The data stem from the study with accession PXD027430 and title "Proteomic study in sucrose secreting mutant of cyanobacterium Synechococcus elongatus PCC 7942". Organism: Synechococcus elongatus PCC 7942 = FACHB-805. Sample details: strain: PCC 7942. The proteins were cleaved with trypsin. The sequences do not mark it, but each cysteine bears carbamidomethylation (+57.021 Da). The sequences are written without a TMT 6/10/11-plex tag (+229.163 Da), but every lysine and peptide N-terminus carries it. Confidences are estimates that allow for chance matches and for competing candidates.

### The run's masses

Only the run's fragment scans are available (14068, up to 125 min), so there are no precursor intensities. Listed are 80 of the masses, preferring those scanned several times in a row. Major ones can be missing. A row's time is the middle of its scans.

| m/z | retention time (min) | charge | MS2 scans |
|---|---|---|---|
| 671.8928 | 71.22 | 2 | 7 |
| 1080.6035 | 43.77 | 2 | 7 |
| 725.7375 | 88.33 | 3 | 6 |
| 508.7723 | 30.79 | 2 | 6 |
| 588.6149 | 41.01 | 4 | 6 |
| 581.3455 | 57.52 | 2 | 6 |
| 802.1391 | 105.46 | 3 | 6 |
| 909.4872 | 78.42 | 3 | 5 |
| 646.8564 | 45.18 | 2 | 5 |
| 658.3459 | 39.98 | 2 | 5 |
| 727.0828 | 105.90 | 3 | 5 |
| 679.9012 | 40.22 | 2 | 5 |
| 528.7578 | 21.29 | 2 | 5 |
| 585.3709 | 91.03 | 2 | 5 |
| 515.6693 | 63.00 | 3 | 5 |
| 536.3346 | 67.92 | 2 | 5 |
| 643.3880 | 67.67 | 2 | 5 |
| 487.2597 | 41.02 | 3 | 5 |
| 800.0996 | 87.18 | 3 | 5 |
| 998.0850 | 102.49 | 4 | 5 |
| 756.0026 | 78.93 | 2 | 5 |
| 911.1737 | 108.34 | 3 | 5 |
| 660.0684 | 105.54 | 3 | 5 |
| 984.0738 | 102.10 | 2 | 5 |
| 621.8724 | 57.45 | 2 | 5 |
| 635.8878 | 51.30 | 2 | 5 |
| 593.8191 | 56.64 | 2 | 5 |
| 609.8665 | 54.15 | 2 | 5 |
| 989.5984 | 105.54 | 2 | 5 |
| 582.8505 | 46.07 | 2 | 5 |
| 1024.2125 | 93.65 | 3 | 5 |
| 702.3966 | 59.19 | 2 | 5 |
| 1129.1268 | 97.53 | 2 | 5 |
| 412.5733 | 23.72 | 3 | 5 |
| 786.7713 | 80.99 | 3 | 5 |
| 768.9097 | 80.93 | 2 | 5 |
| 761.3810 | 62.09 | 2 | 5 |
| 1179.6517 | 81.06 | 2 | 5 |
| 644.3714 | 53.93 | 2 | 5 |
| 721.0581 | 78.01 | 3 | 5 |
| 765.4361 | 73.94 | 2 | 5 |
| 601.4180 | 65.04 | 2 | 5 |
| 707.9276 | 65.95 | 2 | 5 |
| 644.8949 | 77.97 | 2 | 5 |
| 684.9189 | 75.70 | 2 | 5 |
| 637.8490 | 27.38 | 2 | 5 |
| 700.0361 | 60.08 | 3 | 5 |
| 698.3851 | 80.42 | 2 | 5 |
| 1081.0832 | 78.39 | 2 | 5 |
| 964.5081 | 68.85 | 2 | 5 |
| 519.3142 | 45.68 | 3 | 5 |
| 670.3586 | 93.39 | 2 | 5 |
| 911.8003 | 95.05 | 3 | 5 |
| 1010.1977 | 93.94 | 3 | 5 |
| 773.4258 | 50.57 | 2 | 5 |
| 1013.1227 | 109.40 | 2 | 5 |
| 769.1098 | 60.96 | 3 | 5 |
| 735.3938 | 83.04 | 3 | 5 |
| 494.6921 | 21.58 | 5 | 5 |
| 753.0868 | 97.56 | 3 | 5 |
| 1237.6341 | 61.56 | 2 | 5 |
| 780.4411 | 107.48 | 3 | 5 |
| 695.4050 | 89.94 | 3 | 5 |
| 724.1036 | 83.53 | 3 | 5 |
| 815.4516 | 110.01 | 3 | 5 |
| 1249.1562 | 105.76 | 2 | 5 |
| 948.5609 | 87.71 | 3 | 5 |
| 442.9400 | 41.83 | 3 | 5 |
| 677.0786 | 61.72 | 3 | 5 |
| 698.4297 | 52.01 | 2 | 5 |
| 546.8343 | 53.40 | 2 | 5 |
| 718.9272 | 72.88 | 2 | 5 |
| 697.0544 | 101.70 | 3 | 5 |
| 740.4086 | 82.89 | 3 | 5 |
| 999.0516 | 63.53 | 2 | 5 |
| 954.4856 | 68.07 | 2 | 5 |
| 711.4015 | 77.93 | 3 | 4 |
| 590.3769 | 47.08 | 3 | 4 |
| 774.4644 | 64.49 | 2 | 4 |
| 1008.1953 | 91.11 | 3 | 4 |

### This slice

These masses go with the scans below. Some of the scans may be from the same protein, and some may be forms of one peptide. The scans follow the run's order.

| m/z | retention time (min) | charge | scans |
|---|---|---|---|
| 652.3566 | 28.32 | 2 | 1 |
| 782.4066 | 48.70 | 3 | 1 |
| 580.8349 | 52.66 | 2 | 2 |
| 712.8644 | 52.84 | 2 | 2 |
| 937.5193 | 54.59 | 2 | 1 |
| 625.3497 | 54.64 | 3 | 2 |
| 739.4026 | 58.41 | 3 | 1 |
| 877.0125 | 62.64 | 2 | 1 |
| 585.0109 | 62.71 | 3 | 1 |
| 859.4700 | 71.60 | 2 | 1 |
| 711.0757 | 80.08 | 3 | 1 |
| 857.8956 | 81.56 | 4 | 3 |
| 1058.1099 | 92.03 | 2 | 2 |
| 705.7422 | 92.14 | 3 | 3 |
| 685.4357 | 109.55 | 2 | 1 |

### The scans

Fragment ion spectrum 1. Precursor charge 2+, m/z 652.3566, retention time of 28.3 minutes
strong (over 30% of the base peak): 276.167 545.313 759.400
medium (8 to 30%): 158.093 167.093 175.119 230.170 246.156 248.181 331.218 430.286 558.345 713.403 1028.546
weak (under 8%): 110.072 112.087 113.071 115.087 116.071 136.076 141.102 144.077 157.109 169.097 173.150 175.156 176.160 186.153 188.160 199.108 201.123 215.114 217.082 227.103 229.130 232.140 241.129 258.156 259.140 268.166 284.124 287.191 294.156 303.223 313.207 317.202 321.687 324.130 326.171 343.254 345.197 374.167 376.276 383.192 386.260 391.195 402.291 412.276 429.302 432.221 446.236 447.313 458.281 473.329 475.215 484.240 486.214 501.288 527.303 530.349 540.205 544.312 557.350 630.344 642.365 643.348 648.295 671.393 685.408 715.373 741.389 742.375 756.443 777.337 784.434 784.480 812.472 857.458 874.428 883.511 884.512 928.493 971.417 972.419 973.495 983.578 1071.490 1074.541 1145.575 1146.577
Match: TVDPAVTDTR
Reliability: 0.99
Peaks accounted for: {"Imm-R-NH3": 112.087, "internal PA-CO": 141.102, "y1-H2O": 157.109, "y1-NH3": 158.093, "internal PA": 169.097, "y1": 175.119, "internal VT": 201.123, "internal TD": 217.082, "whole tag": 230.170, "y2-H2O": 258.156, "y2-NH3": 259.140, "internal PAV": 268.166, "y2": 276.167, "internal DPA": 284.124, "a1": 303.223, "b1": 331.218, "y3-NH3": 374.167, "internal VDPA": 383.192, "y3": 391.195, "a2": 402.291, "b2-H2O": 412.276, "b2": 430.286, "y4-NH3": 475.215, "internal PAVTD": 484.240, "b3-H2O": 527.303, "b3": 545.313, "b4": 642.365, "precursor-H2O++": 643.348, "a5": 685.408, "b5": 713.403, "y7-H2O": 741.389, "y7-NH3": 742.375, "y7": 759.400, "a6": 784.480, "b6": 812.472, "y8": 874.428, "y9": 973.495, "b8": 1028.546}

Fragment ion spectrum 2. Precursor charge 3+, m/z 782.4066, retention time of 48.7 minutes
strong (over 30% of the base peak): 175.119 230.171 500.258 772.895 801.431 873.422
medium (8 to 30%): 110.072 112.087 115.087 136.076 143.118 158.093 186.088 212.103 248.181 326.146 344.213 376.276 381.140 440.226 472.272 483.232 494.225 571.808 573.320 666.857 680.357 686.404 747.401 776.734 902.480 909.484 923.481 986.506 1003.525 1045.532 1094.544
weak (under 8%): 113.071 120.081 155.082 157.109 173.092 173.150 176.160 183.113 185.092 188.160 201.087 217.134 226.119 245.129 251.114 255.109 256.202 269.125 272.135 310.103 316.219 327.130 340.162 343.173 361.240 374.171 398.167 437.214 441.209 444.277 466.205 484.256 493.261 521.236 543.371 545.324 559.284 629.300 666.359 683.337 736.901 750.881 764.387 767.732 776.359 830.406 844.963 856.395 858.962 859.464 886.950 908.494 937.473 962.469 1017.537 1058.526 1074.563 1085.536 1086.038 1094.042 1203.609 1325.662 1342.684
Match: NQTIDTTAERLPFEPGGNR
Reliability: 0.99
Peaks accounted for: {"Imm-R-NH3": 112.087, "Imm-F": 120.081, "internal PG": 155.082, "y1-H2O": 157.109, "y1-NH3": 158.093, "internal TA": 173.092, "y1": 175.119, "internal AE": 201.087, "internal PGG": 212.103, "internal PF-CO": 217.134, "whole tag": 230.171, "internal PF": 245.129, "y2-NH3": 272.135, "a1": 316.219, "internal PGGN": 326.146, "b1": 344.213, "internal PFE": 374.171, "y8++": 437.214, "a2": 444.277, "b2": 472.272, "y5-NH3": 483.232, "y5": 500.258, "a3": 545.324, "y10++": 571.808, "b3": 573.320, "y6": 629.300, "b10++": 680.357, "b4": 686.404, "b11++": 736.901, "y14-NH3++": 764.387, "y14++": 772.895, "precursor-NH3+++": 776.734, "b5": 801.431, "y15++": 830.406, "y8-NH3": 856.395, "b13++": 858.962, "b13++ M+1": 859.464, "y8": 873.422, "y16++": 886.950, "b6": 902.480, "b14++": 923.481, "y17++": 937.473, "y9": 986.506, "b7": 1003.525, "b8": 1074.563, "b9": 1203.609, "y12-NH3": 1325.662, "y12": 1342.684}

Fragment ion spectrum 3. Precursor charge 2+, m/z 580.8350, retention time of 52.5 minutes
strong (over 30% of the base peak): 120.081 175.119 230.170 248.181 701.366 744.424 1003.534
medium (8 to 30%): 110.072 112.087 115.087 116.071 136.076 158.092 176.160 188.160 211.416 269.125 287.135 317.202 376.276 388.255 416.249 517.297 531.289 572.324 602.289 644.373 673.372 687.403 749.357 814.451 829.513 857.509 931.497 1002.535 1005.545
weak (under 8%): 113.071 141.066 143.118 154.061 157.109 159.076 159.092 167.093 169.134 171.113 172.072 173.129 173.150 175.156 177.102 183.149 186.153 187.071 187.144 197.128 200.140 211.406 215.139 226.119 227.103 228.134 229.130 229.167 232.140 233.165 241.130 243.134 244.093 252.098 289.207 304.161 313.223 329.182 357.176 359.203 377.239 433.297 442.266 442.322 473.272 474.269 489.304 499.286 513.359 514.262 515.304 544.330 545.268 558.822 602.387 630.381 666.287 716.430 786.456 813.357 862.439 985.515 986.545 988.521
Match: WTIGGIER
Reliability: 0.99
Peaks accounted for: {"Imm-R-NH3": 112.087, "y1-H2O": 157.109, "y1-NH3": 158.092, "Imm-W": 159.092, "y1": 175.119, "internal IGG": 228.134, "whole tag": 230.170, "y2-NH3": 287.135, "y2": 304.161, "internal TIGG": 329.182, "internal GGIE": 357.176, "a1": 388.255, "b1": 416.249, "y4": 474.269, "a2": 489.304, "b2-H2O": 499.286, "y5-NH3": 514.262, "b2": 517.297, "y5": 531.289, "precursor-NH3++": 572.324, "a3": 602.387, "b3": 630.381, "y6": 644.373, "b4": 687.403, "a5": 716.430, "b5": 744.424, "a6": 829.513, "b6": 857.509, "b7": 986.545}
Likely co-fragmented peptide: SPTGEIIFGGETM[Oxidation]R, 3+, precursor 580.63. Ions: b3 515.304, y6 666.287, b5 701.366, y7 813.357, b6 814.451

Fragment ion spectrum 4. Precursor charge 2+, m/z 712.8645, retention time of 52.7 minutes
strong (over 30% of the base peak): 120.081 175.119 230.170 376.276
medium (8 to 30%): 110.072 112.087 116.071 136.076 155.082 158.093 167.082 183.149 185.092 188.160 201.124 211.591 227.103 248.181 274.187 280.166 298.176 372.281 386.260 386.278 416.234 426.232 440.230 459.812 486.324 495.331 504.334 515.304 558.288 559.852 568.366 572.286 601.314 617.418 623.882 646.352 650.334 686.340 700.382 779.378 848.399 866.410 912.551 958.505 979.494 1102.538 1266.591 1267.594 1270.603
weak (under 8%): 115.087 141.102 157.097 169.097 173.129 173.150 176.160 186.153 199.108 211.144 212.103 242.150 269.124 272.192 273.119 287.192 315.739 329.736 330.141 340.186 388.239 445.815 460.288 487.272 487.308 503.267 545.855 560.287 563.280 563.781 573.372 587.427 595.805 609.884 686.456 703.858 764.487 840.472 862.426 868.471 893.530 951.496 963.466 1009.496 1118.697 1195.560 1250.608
Match: GESFESLVGDR
Reliability: 0.99
Peaks accounted for: {"Imm-R-NH3": 112.087, "Imm-F": 120.081, "y1-NH3": 158.093, "y1": 175.119, "whole tag": 230.170, "y2-NH3": 273.119, "y5++": 280.166, "b1": 287.192, "y3-NH3": 330.141, "a2": 388.239, "b2": 416.234, "b3": 503.267, "y6": 646.352, "b4": 650.334, "precursor-H2O++": 703.858, "b5": 779.378, "b6-H2O": 848.399, "b6": 866.410, "a7": 951.496, "b7": 979.494, "y9": 1009.496, "b10": 1250.608}

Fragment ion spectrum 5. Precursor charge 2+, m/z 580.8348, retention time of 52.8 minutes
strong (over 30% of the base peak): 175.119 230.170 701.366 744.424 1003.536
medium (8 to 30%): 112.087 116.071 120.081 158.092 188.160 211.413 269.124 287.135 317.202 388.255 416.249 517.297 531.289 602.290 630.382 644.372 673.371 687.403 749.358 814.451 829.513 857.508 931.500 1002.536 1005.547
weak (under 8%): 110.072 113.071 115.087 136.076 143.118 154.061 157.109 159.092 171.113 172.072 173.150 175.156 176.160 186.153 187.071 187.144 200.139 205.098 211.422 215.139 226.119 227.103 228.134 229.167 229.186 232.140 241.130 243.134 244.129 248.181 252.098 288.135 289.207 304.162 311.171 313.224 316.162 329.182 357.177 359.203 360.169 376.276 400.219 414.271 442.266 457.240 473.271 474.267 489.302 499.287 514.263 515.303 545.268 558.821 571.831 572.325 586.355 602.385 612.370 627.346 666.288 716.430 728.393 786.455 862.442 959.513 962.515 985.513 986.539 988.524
The same precursor as scan 3 and at about the same time. The peaks in common include that scan's b4, b5, b6, y1, y2, y4, y5 and y6.
Match: WTIGGIER
Reliability: 0.99
Peaks accounted for: {"Imm-R-NH3": 112.087, "y1-H2O": 157.109, "y1-NH3": 158.092, "Imm-W": 159.092, "y1": 175.119, "internal IGG": 228.134, "whole tag": 230.170, "y2-NH3": 287.135, "y2": 304.162, "internal TIGG": 329.182, "internal GGIE": 357.177, "a1": 388.255, "y3-NH3": 400.219, "b1": 416.249, "y4-NH3": 457.240, "y4": 474.267, "a2": 489.302, "b2-H2O": 499.287, "y5-NH3": 514.263, "b2": 517.297, "y5": 531.289, "precursor-H2O++": 571.831, "precursor-NH3++": 572.325, "a3": 602.385, "b3-H2O": 612.370, "y6-NH3": 627.346, "b3": 630.382, "y6": 644.372, "b4": 687.403, "a5": 716.430, "y7-NH3": 728.393, "b5": 744.424, "a6": 829.513, "b6": 857.508}
Likely co-fragmented peptide: SPTGEIIFGGETM[Oxidation]R, 3+, precursor 580.63. Ions: b3 515.303, y6 666.288, b5 701.366, b6 814.451

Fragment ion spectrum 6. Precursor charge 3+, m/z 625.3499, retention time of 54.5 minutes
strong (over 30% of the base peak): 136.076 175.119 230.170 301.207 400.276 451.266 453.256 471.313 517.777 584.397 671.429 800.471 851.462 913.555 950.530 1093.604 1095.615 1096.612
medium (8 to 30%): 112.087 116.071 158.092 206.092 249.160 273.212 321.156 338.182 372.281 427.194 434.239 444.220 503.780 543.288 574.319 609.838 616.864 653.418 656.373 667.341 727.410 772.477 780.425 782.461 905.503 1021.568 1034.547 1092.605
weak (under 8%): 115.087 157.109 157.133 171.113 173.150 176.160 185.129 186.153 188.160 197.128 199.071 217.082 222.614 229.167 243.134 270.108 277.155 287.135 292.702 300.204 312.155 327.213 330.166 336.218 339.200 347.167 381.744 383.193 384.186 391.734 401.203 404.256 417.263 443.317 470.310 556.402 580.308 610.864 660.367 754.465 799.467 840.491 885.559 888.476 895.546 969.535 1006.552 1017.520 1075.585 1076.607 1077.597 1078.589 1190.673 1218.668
Match: RAYGIDEIALVPGDR
Reliability: 0.99
Peaks accounted for: {"Imm-R-NH3": 112.087, "Imm-Y": 136.076, "y1-H2O": 157.109, "y1-NH3": 158.092, "y1": 175.119, "y4++": 222.614, "whole tag": 230.170, "internal PGD": 270.108, "b4++": 339.200, "y3": 347.167, "y4-NH3": 427.194, "y4": 444.220, "b6++": 453.256, "b7++": 517.777, "y5": 543.288, "b8++": 574.319, "b9++": 609.838, "y6": 656.373, "b4-NH3": 660.367, "y7": 727.410, "y8": 840.491, "b6-NH3": 888.476, "b6": 905.503, "y9": 969.535, "a7": 1006.552, "b7-NH3": 1017.520, "b7": 1034.547, "a9": 1190.673, "b9": 1218.668}
Likely co-fragmented peptide: AVALSELYR, 2+, precursor 625.87. Ions: y2 338.182, b2 400.276, y3 451.266, b3 471.313, y4 580.308, b4 584.397, y5 667.341, b5 671.429, y6 780.425, b6 800.471, y7 851.462, b7 913.555, y8 950.530

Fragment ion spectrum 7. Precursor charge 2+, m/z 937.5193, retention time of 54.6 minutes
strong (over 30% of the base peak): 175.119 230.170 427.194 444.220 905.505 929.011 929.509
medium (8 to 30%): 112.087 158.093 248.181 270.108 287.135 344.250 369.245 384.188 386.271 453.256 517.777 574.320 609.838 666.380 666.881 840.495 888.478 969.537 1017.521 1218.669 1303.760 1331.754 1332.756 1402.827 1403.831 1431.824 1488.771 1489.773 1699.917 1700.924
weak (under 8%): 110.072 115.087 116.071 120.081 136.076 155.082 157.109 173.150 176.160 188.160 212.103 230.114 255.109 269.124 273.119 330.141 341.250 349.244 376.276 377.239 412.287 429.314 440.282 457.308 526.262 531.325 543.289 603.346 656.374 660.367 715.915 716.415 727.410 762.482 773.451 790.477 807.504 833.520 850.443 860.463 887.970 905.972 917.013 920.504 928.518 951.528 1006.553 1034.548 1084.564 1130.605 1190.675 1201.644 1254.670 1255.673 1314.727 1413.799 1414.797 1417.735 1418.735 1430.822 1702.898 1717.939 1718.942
The same neutral mass as scan 6, in a different charge state and at about the same time. Recurring here: that scan's b9++, y1, y4, y5, y6, y7, y8 and y9.
Match: RAYGIDEIALVPGDR
Reliability: 0.99
Peaks accounted for: {"Imm-R-NH3": 112.087, "Imm-Y": 136.076, "internal PG": 155.082, "y1-H2O": 157.109, "y1-NH3": 158.093, "y1": 175.119, "whole tag": 230.170, "internal PGD": 270.108, "y2-NH3": 273.119, "y3-NH3": 330.141, "b1": 386.271, "y4-NH3": 427.194, "a2": 429.314, "b2-NH3": 440.282, "y4": 444.220, "b2": 457.308, "b7++": 517.777, "y5-NH3": 526.262, "y5": 543.289, "b8++": 574.320, "b3-NH3": 603.346, "b9++": 609.838, "y6": 656.374, "b4-NH3": 660.367, "b10++": 666.380, "b10++ M+1": 666.881, "b11++": 715.915, "b11++ M+1": 716.415, "y7": 727.410, "a5": 762.482, "b5-NH3": 773.451, "b5": 790.477, "y8": 840.495, "b6-NH3": 888.478, "b6": 905.505, "precursor-H2O++": 928.518, "precursor-NH3++": 929.011, "precursor-NH3++ M+1": 929.509, "y9-H2O": 951.528, "y9": 969.537, "a7": 1006.553, "b7-NH3": 1017.521, "b7": 1034.548, "y10": 1084.564, "b8-NH3": 1130.605, "a9": 1190.675, "b9-NH3": 1201.644, "b9": 1218.669, "y12": 1254.670, "y12 M+1": 1255.673, "a10": 1303.760, "b10-NH3": 1314.727, "b10": 1331.754, "b10 M+1": 1332.756, "a11": 1402.827, "a11 M+1": 1403.831, "b11-NH3": 1413.799, "b11-NH3 M+1": 1414.797, "y13": 1417.735, "y13 M+1": 1418.735, "b11": 1430.822, "b11 M+1": 1431.824, "y14": 1488.771, "y14 M+1": 1489.773, "b14": 1699.917, "b14 M+1": 1700.924}

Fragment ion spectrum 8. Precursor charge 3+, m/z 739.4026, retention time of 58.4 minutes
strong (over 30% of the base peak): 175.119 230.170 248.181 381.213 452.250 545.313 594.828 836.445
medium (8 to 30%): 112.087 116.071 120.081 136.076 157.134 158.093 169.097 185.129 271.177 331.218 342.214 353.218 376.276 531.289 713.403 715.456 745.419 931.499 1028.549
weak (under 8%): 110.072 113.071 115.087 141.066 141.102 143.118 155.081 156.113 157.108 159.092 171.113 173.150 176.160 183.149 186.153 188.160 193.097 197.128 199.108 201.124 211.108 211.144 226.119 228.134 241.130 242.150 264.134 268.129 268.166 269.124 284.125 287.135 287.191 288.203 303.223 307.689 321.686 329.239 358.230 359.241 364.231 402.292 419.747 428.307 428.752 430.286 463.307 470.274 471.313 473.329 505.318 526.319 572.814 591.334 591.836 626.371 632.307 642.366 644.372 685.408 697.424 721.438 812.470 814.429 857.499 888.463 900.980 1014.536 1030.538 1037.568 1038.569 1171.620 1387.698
Against scan 1, the neutral mass is about 912.49 Da heavier. The peaks in common include scan 1's b1, b2, b3, b4, b5, b6, b8 and y1.
Match: TVDPAVTDTRWTIGGIER
Reliability: 0.99
Peaks accounted for: {"Imm-R-NH3": 112.087, "internal PA-CO": 141.102, "internal AV-CO": 143.118, "y1-H2O": 157.108, "y1-NH3": 158.093, "Imm-W": 159.092, "internal PA": 169.097, "internal AV": 171.113, "y1": 175.119, "internal VT": 201.124, "internal IGG": 228.134, "whole tag": 230.170, "internal PAV": 268.166, "internal DPA": 284.125, "y2-NH3": 287.135, "a1": 303.223, "b1": 331.218, "a2": 402.292, "b2": 430.286, "y5": 531.289, "b3": 545.313, "y10++": 594.828, "b4": 642.366, "y6": 644.372, "a5": 685.408, "b5": 713.403, "y7": 745.419, "b6": 812.470, "y15++": 836.445, "y8": 931.499, "b8": 1028.549, "y10-NH3": 1171.620, "y12-NH3": 1387.698}

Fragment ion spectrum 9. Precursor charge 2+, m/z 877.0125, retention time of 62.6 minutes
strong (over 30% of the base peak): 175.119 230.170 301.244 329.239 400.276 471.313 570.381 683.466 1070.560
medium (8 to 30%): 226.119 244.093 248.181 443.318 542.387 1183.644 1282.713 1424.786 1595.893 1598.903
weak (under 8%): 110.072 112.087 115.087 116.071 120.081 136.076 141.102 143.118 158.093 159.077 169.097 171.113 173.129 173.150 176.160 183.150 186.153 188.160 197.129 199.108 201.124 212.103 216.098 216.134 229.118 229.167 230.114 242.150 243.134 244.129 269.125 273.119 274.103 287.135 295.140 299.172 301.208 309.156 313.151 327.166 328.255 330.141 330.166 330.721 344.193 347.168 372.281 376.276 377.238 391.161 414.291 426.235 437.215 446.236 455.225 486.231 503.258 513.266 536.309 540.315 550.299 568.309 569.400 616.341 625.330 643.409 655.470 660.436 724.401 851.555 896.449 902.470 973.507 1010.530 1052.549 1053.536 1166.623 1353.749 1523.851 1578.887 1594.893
Match: VAAVLPAGTQLGVGDR
Reliability: 0.99
Peaks accounted for: {"Imm-R-NH3": 112.087, "internal PA-CO": 141.102, "internal AV-CO": 143.118, "y1-NH3": 158.093, "internal GT": 159.077, "internal PA": 169.097, "internal AV": 171.113, "y1": 175.119, "internal TQ-H2O": 212.103, "internal PAG": 226.119, "internal TQ": 230.114, "whole tag": 230.170, "internal QL": 242.150, "internal GTQ-H2O": 269.125, "y2-NH3": 273.119, "internal GTQ": 287.135, "internal QLG": 299.172, "a1": 301.244, "internal PAGT": 327.166, "b1": 329.239, "y3-NH3": 330.141, "y3": 347.168, "a2": 372.281, "b2": 400.276, "a3": 443.318, "y4": 446.236, "internal PAGTQ": 455.225, "b3": 471.313, "y5-NH3": 486.231, "y5": 503.258, "a4": 542.387, "internal PAGTQL": 568.309, "b4": 570.381, "y6": 616.341, "a5": 655.470, "b5": 683.466, "b7": 851.555, "y9": 902.470, "y10": 973.507, "y11-H2O": 1052.549, "y11-NH3": 1053.536, "y11": 1070.560, "y12-NH3": 1166.623, "y12": 1183.644, "y13": 1282.713, "y14": 1353.749, "y15": 1424.786}

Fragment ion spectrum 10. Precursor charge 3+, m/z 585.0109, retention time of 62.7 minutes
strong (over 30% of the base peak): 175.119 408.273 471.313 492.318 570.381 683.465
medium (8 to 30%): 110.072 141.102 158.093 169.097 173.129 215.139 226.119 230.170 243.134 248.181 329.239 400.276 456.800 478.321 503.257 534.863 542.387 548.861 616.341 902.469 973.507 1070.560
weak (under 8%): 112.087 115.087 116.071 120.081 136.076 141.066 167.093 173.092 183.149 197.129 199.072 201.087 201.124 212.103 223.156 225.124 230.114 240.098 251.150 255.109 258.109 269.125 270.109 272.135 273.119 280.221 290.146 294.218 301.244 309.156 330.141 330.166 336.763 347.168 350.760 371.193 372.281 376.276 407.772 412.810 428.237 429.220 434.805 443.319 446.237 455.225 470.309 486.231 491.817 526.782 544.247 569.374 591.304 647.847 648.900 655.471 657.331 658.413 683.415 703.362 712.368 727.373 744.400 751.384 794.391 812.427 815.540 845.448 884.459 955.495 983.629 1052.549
The same neutral mass as scan 9, in a different charge state and at about the same time. Shared peaks include that scan's y1, y3, y4, y5, y6, y9, y10 and y11.
Match: VAAVLPAGTQLGVGDR
Reliability: 0.99
Peaks accounted for: {"Imm-R-NH3": 112.087, "internal PA-CO": 141.102, "y1-NH3": 158.093, "internal PA": 169.097, "y1": 175.119, "internal TQ-H2O": 212.103, "internal PAG": 226.119, "internal TQ": 230.114, "whole tag": 230.170, "y2-H2O": 272.135, "y2-NH3": 273.119, "y2": 290.146, "a1": 301.244, "b1": 329.239, "y3-NH3": 330.141, "y3": 347.168, "a2": 372.281, "b2": 400.276, "a3": 443.319, "y4": 446.237, "internal PAGTQ": 455.225, "b3": 471.313, "y5-NH3": 486.231, "y5": 503.257, "y11-H2O++": 526.782, "a4": 542.387, "b4": 570.381, "y6": 616.341, "a5": 655.471, "b5": 683.465, "y7-NH3": 727.373, "y7": 744.400, "y8": 845.448, "y9-H2O": 884.459, "y9": 902.469, "y10-H2O": 955.495, "y10": 973.507, "y11-H2O": 1052.549, "y11": 1070.560}

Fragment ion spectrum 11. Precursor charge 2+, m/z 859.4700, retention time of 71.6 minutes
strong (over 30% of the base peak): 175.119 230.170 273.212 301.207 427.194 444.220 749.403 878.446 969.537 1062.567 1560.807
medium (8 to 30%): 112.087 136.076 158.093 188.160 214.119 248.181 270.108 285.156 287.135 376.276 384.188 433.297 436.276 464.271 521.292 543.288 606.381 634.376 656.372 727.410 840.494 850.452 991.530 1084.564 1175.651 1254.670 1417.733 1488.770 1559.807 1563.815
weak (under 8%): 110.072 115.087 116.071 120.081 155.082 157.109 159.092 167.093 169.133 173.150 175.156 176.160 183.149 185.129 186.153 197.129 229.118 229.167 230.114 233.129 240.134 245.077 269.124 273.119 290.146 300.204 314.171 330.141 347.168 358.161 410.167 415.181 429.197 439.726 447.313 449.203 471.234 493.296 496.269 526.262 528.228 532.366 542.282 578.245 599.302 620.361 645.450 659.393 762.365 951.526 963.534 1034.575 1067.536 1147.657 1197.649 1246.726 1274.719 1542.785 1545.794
Relative to scan 7, this peptide measures about 156.10 Da lighter. The peaks in common include that scan's y5, y6, y7, y8, y9, y10, y12 and y13. Shifted by that mass: that scan's b2 to 301.207 (b1 here), b5 to 634.376 (b4 here), b6 to 749.403 (b5 here), b7 to 878.446 (b6 here), b9 to 1062.567 (b8 here).
Match: AYGIDEIALVPGDR
Reliability: 0.99
Peaks accounted for: {"Imm-R-NH3": 112.087, "Imm-Y": 136.076, "internal PG": 155.082, "y1-H2O": 157.109, "y1-NH3": 158.093, "internal VP-CO": 169.133, "y1": 175.119, "internal IA": 185.129, "internal VP": 197.129, "internal ID": 229.118, "whole tag": 230.170, "internal DE": 245.077, "internal PGD": 270.108, "y2-NH3": 273.119, "a1": 273.212, "y2": 290.146, "b1": 301.207, "internal EIA": 314.171, "y3-NH3": 330.141, "y3": 347.168, "internal IDE": 358.161, "internal GIDE": 415.181, "y4-NH3": 427.194, "internal DEIA": 429.197, "a2": 436.276, "y4": 444.220, "internal YGID": 449.203, "b2": 464.271, "a3": 493.296, "b3": 521.292, "y5-NH3": 526.262, "y5": 543.288, "a4": 606.381, "b4": 634.376, "y6": 656.372, "y7": 727.410, "b5": 749.403, "y8": 840.494, "a6": 850.452, "b6": 878.446, "y9-H2O": 951.526, "a7": 963.534, "y9": 969.537, "b7": 991.530, "a8": 1034.575, "b8": 1062.567, "y10-NH3": 1067.536, "y10": 1084.564, "a9": 1147.657, "b9": 1175.651, "y11": 1197.649, "a10": 1246.726, "y12": 1254.670, "b10": 1274.719, "y13": 1417.733}

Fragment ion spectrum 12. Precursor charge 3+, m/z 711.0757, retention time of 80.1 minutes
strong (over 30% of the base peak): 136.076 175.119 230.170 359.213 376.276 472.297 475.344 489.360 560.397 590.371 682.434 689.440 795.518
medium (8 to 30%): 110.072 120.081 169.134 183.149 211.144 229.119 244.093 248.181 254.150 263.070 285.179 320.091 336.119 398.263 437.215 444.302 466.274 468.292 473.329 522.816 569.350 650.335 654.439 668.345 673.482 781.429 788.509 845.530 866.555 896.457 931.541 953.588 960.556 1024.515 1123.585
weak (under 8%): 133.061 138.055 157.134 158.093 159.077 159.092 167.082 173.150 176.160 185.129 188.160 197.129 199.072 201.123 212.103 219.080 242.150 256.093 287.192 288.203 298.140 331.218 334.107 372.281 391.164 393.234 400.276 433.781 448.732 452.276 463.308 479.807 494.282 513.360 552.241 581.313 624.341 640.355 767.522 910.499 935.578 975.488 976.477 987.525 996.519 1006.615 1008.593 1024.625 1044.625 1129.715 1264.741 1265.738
Match: EIPILASAM[Oxidation]DGVVDVK
Reliability: 0.99
Peaks accounted for: {"internal LA-CO": 157.134, "internal AS": 159.077, "internal IP-CO": 183.149, "internal LA": 185.129, "internal IP": 211.144, "internal AM[Oxidation]": 219.080, "whole tag": 230.170, "internal M[Oxidation]D": 263.070, "internal M[Oxidation]DG": 320.091, "a1": 331.218, "internal AM[Oxidation]D": 334.107, "b1": 359.213, "y1": 376.276, "a2": 444.302, "b2": 472.297, "y2": 475.344, "b3": 569.350, "y3": 590.371, "a4": 654.439, "b4": 682.434, "y4": 689.440, "a5": 767.522, "y5": 788.509, "b5": 795.518, "y6": 845.530, "b6": 866.555, "b7-H2O": 935.578, "b7": 953.588, "y7": 960.556, "b8-H2O": 1006.615, "b8": 1024.625}
Likely co-fragmented peptide: YTSSLDQVYGDLALK, 3+, precursor 711.06. Ions: y2 489.360, b2 494.282, y3 560.397, b3 581.313, b4 668.345, y4 673.482, b5 781.429, b6 896.457, y7 1008.593, b7 1024.515, b8 1123.585

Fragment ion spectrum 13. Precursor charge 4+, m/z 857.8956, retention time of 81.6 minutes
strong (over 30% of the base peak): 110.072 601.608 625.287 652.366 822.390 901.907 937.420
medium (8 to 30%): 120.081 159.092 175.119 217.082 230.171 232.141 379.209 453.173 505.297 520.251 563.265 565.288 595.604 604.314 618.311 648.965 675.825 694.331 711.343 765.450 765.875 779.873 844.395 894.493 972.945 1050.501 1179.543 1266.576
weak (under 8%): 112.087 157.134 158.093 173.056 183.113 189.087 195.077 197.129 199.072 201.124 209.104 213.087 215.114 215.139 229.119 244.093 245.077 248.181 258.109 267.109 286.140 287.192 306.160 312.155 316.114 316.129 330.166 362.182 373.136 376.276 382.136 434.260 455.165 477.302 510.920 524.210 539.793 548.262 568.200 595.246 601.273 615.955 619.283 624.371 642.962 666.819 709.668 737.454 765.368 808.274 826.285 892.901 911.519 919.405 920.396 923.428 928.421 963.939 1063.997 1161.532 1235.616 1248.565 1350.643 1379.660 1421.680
Match: unassigned

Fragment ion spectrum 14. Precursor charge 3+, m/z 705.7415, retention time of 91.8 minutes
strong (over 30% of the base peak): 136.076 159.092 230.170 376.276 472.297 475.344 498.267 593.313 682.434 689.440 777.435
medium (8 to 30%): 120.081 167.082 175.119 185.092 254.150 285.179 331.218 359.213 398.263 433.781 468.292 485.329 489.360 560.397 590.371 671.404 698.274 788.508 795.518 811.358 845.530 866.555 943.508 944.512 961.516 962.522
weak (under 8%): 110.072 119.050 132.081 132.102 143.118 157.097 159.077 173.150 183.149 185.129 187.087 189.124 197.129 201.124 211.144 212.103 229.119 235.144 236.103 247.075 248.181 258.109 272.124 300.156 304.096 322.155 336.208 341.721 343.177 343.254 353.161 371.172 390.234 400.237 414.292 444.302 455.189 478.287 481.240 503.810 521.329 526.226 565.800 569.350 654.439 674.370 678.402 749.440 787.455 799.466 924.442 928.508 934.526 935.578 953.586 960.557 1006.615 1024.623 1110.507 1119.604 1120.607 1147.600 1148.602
Relative to scan 12, the neutral mass is about 16.00 Da lighter. The peaks in common include that scan's b8, y1, y2, y3, y4, y5, y6 and y7.
Match: EIPILASAMDGVVDVK
Reliability: 0.99
Peaks accounted for: {"whole tag": 230.170, "internal DGV": 272.124, "internal MDG": 304.096, "a1": 331.218, "b1": 359.213, "y1": 376.276, "a2": 444.302, "b2": 472.297, "y2": 475.344, "b3": 569.350, "y3": 590.371, "a4": 654.439, "b4": 682.434, "y4": 689.440, "y5": 788.508, "b5": 795.518, "y6": 845.530, "b6": 866.555, "b7-H2O": 935.578, "b7": 953.586, "y7": 960.557, "b8-H2O": 1006.615, "b8": 1024.623}
Likely co-fragmented peptide: LAAWQELTAAAFDPPER, 3+, precursor 705.71. Ions: y1 175.119, b2 414.292, b3 485.329, y4 498.267, b4 671.404, b5 799.466, b6 928.508

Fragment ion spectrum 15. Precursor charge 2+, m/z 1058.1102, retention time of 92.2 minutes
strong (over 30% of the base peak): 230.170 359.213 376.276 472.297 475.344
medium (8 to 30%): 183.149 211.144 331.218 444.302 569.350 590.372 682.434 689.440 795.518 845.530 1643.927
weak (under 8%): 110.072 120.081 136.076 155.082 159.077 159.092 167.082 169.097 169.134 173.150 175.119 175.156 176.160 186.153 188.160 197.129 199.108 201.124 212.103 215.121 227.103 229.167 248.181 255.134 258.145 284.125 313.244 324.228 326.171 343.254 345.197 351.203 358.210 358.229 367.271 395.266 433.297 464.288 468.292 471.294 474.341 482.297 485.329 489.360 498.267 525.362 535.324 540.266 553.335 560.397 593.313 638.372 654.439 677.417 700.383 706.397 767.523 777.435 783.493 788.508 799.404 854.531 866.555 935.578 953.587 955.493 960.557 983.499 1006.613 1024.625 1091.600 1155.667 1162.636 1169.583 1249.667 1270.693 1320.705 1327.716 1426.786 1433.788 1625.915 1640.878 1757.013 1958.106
The same neutral mass as scan 14, in a different charge state and at about the same time. Recurring here: scan 14's b8, y1, y2, y3, y4, y5, y6 and y7.
Match: EIPILASAMDGVVDVK
Reliability: 0.99
Peaks accounted for: {"internal AS": 159.077, "internal IP-CO": 183.149, "internal IP": 211.144, "whole tag": 230.170, "internal IPI": 324.228, "a1": 331.218, "b1": 359.213, "y1": 376.276, "internal PILA": 395.266, "a2": 444.302, "b2": 472.297, "y2": 475.344, "internal PILAS": 482.297, "internal PILASA": 553.335, "b3": 569.350, "y3": 590.372, "a4": 654.439, "b4": 682.434, "y4": 689.440, "a5": 767.523, "y5": 788.508, "b5": 795.518, "y6": 845.530, "b6": 866.555, "b7-H2O": 935.578, "b7": 953.587, "y7": 960.557, "b8-H2O": 1006.613, "b8": 1024.625, "y8": 1091.600, "b9": 1155.667, "y9": 1162.636, "y10": 1249.667, "b10": 1270.693, "y11": 1320.705, "b11": 1327.716, "b12": 1426.786, "y12": 1433.788, "y14-H2O": 1625.915, "b14": 1640.878, "y14": 1643.927, "y15": 1757.013}

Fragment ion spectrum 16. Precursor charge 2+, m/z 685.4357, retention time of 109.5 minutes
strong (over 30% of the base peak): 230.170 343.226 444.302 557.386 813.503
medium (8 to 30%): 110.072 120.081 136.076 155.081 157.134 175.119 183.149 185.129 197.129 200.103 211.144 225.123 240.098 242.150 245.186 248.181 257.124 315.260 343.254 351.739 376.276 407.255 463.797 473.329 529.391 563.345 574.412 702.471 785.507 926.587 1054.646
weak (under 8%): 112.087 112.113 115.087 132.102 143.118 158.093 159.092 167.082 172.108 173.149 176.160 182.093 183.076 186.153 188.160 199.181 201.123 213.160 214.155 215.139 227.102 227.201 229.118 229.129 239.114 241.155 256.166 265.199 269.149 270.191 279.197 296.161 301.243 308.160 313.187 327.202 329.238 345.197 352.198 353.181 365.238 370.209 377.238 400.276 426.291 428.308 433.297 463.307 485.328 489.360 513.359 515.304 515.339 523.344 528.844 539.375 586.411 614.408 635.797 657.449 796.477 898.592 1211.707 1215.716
Match: ITIQQLQALL
Reliability: 0.99
Peaks accounted for: {"y1": 132.102, "whole tag": 230.170, "y2": 245.186, "internal LQA": 313.187, "a1": 315.260, "b1": 343.254, "internal IQQ": 370.209, "b2-H2O": 426.291, "b2": 444.302, "a3": 529.391, "b3-H2O": 539.375, "b3": 557.386, "a5": 785.507, "b5-NH3": 796.477, "b5": 813.503, "a6": 898.592, "b6": 926.587, "b7": 1054.646}

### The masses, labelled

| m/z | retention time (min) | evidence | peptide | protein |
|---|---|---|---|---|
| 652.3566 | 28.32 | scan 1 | TVDPAVTDTR | IMP dehydrogenase related 2 (Q31M58) |
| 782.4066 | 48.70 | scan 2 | NQTIDTTAERLPFEPGGNR | Inner membrane protein-like (Q31MS2) |
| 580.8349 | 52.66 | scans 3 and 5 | WTIGGIER | IMP dehydrogenase related 2 (Q31M58) |
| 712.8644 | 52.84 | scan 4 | GESFESLVGDR | Inner membrane protein-like (Q31MS2) |
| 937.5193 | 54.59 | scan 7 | RAYGIDEIALVPGDR | IMP dehydrogenase related 2 (Q31M58) |
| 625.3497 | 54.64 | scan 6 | RAYGIDEIALVPGDR | IMP dehydrogenase related 2 (Q31M58) |
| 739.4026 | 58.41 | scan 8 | TVDPAVTDTRWTIGGIER | IMP dehydrogenase related 2 (Q31M58) |
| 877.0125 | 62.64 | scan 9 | VAAVLPAGTQLGVGDR | Inner membrane protein-like (Q31MS2) |
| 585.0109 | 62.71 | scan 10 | VAAVLPAGTQLGVGDR | Inner membrane protein-like (Q31MS2) |
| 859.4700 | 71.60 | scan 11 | AYGIDEIALVPGDR | IMP dehydrogenase related 2 (Q31M58) |
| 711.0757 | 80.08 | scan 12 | EIPILASAM[Oxidation]DGVVDVK | IMP dehydrogenase related 2 (Q31M58) |
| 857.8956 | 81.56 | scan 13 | unknown | - |
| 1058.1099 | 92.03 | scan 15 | EIPILASAMDGVVDVK | IMP dehydrogenase related 2 (Q31M58) |
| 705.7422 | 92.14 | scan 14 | EIPILASAMDGVVDVK | IMP dehydrogenase related 2 (Q31M58) |
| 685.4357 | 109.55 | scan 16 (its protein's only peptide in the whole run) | ITIQQLQALL | Probable glycosyltransferase (Q31R99) (rests on one peptide) |

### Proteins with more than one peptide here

- Scans 1, 3, 5, 6, 7, 8, 11, 12, 14 and 15: 6 peptides of IMP dehydrogenase related 2 (Synpcc7942_1831, Q31M58). These scans cover residues 13-61 of its 387 residues.
- Scans 2, 4, 9 and 10: 3 peptides of Inner membrane protein-like (Synpcc7942_1617, Q31MS2). These scans cover residues 163-178, 188-198 and 369-387 of its 392 residues.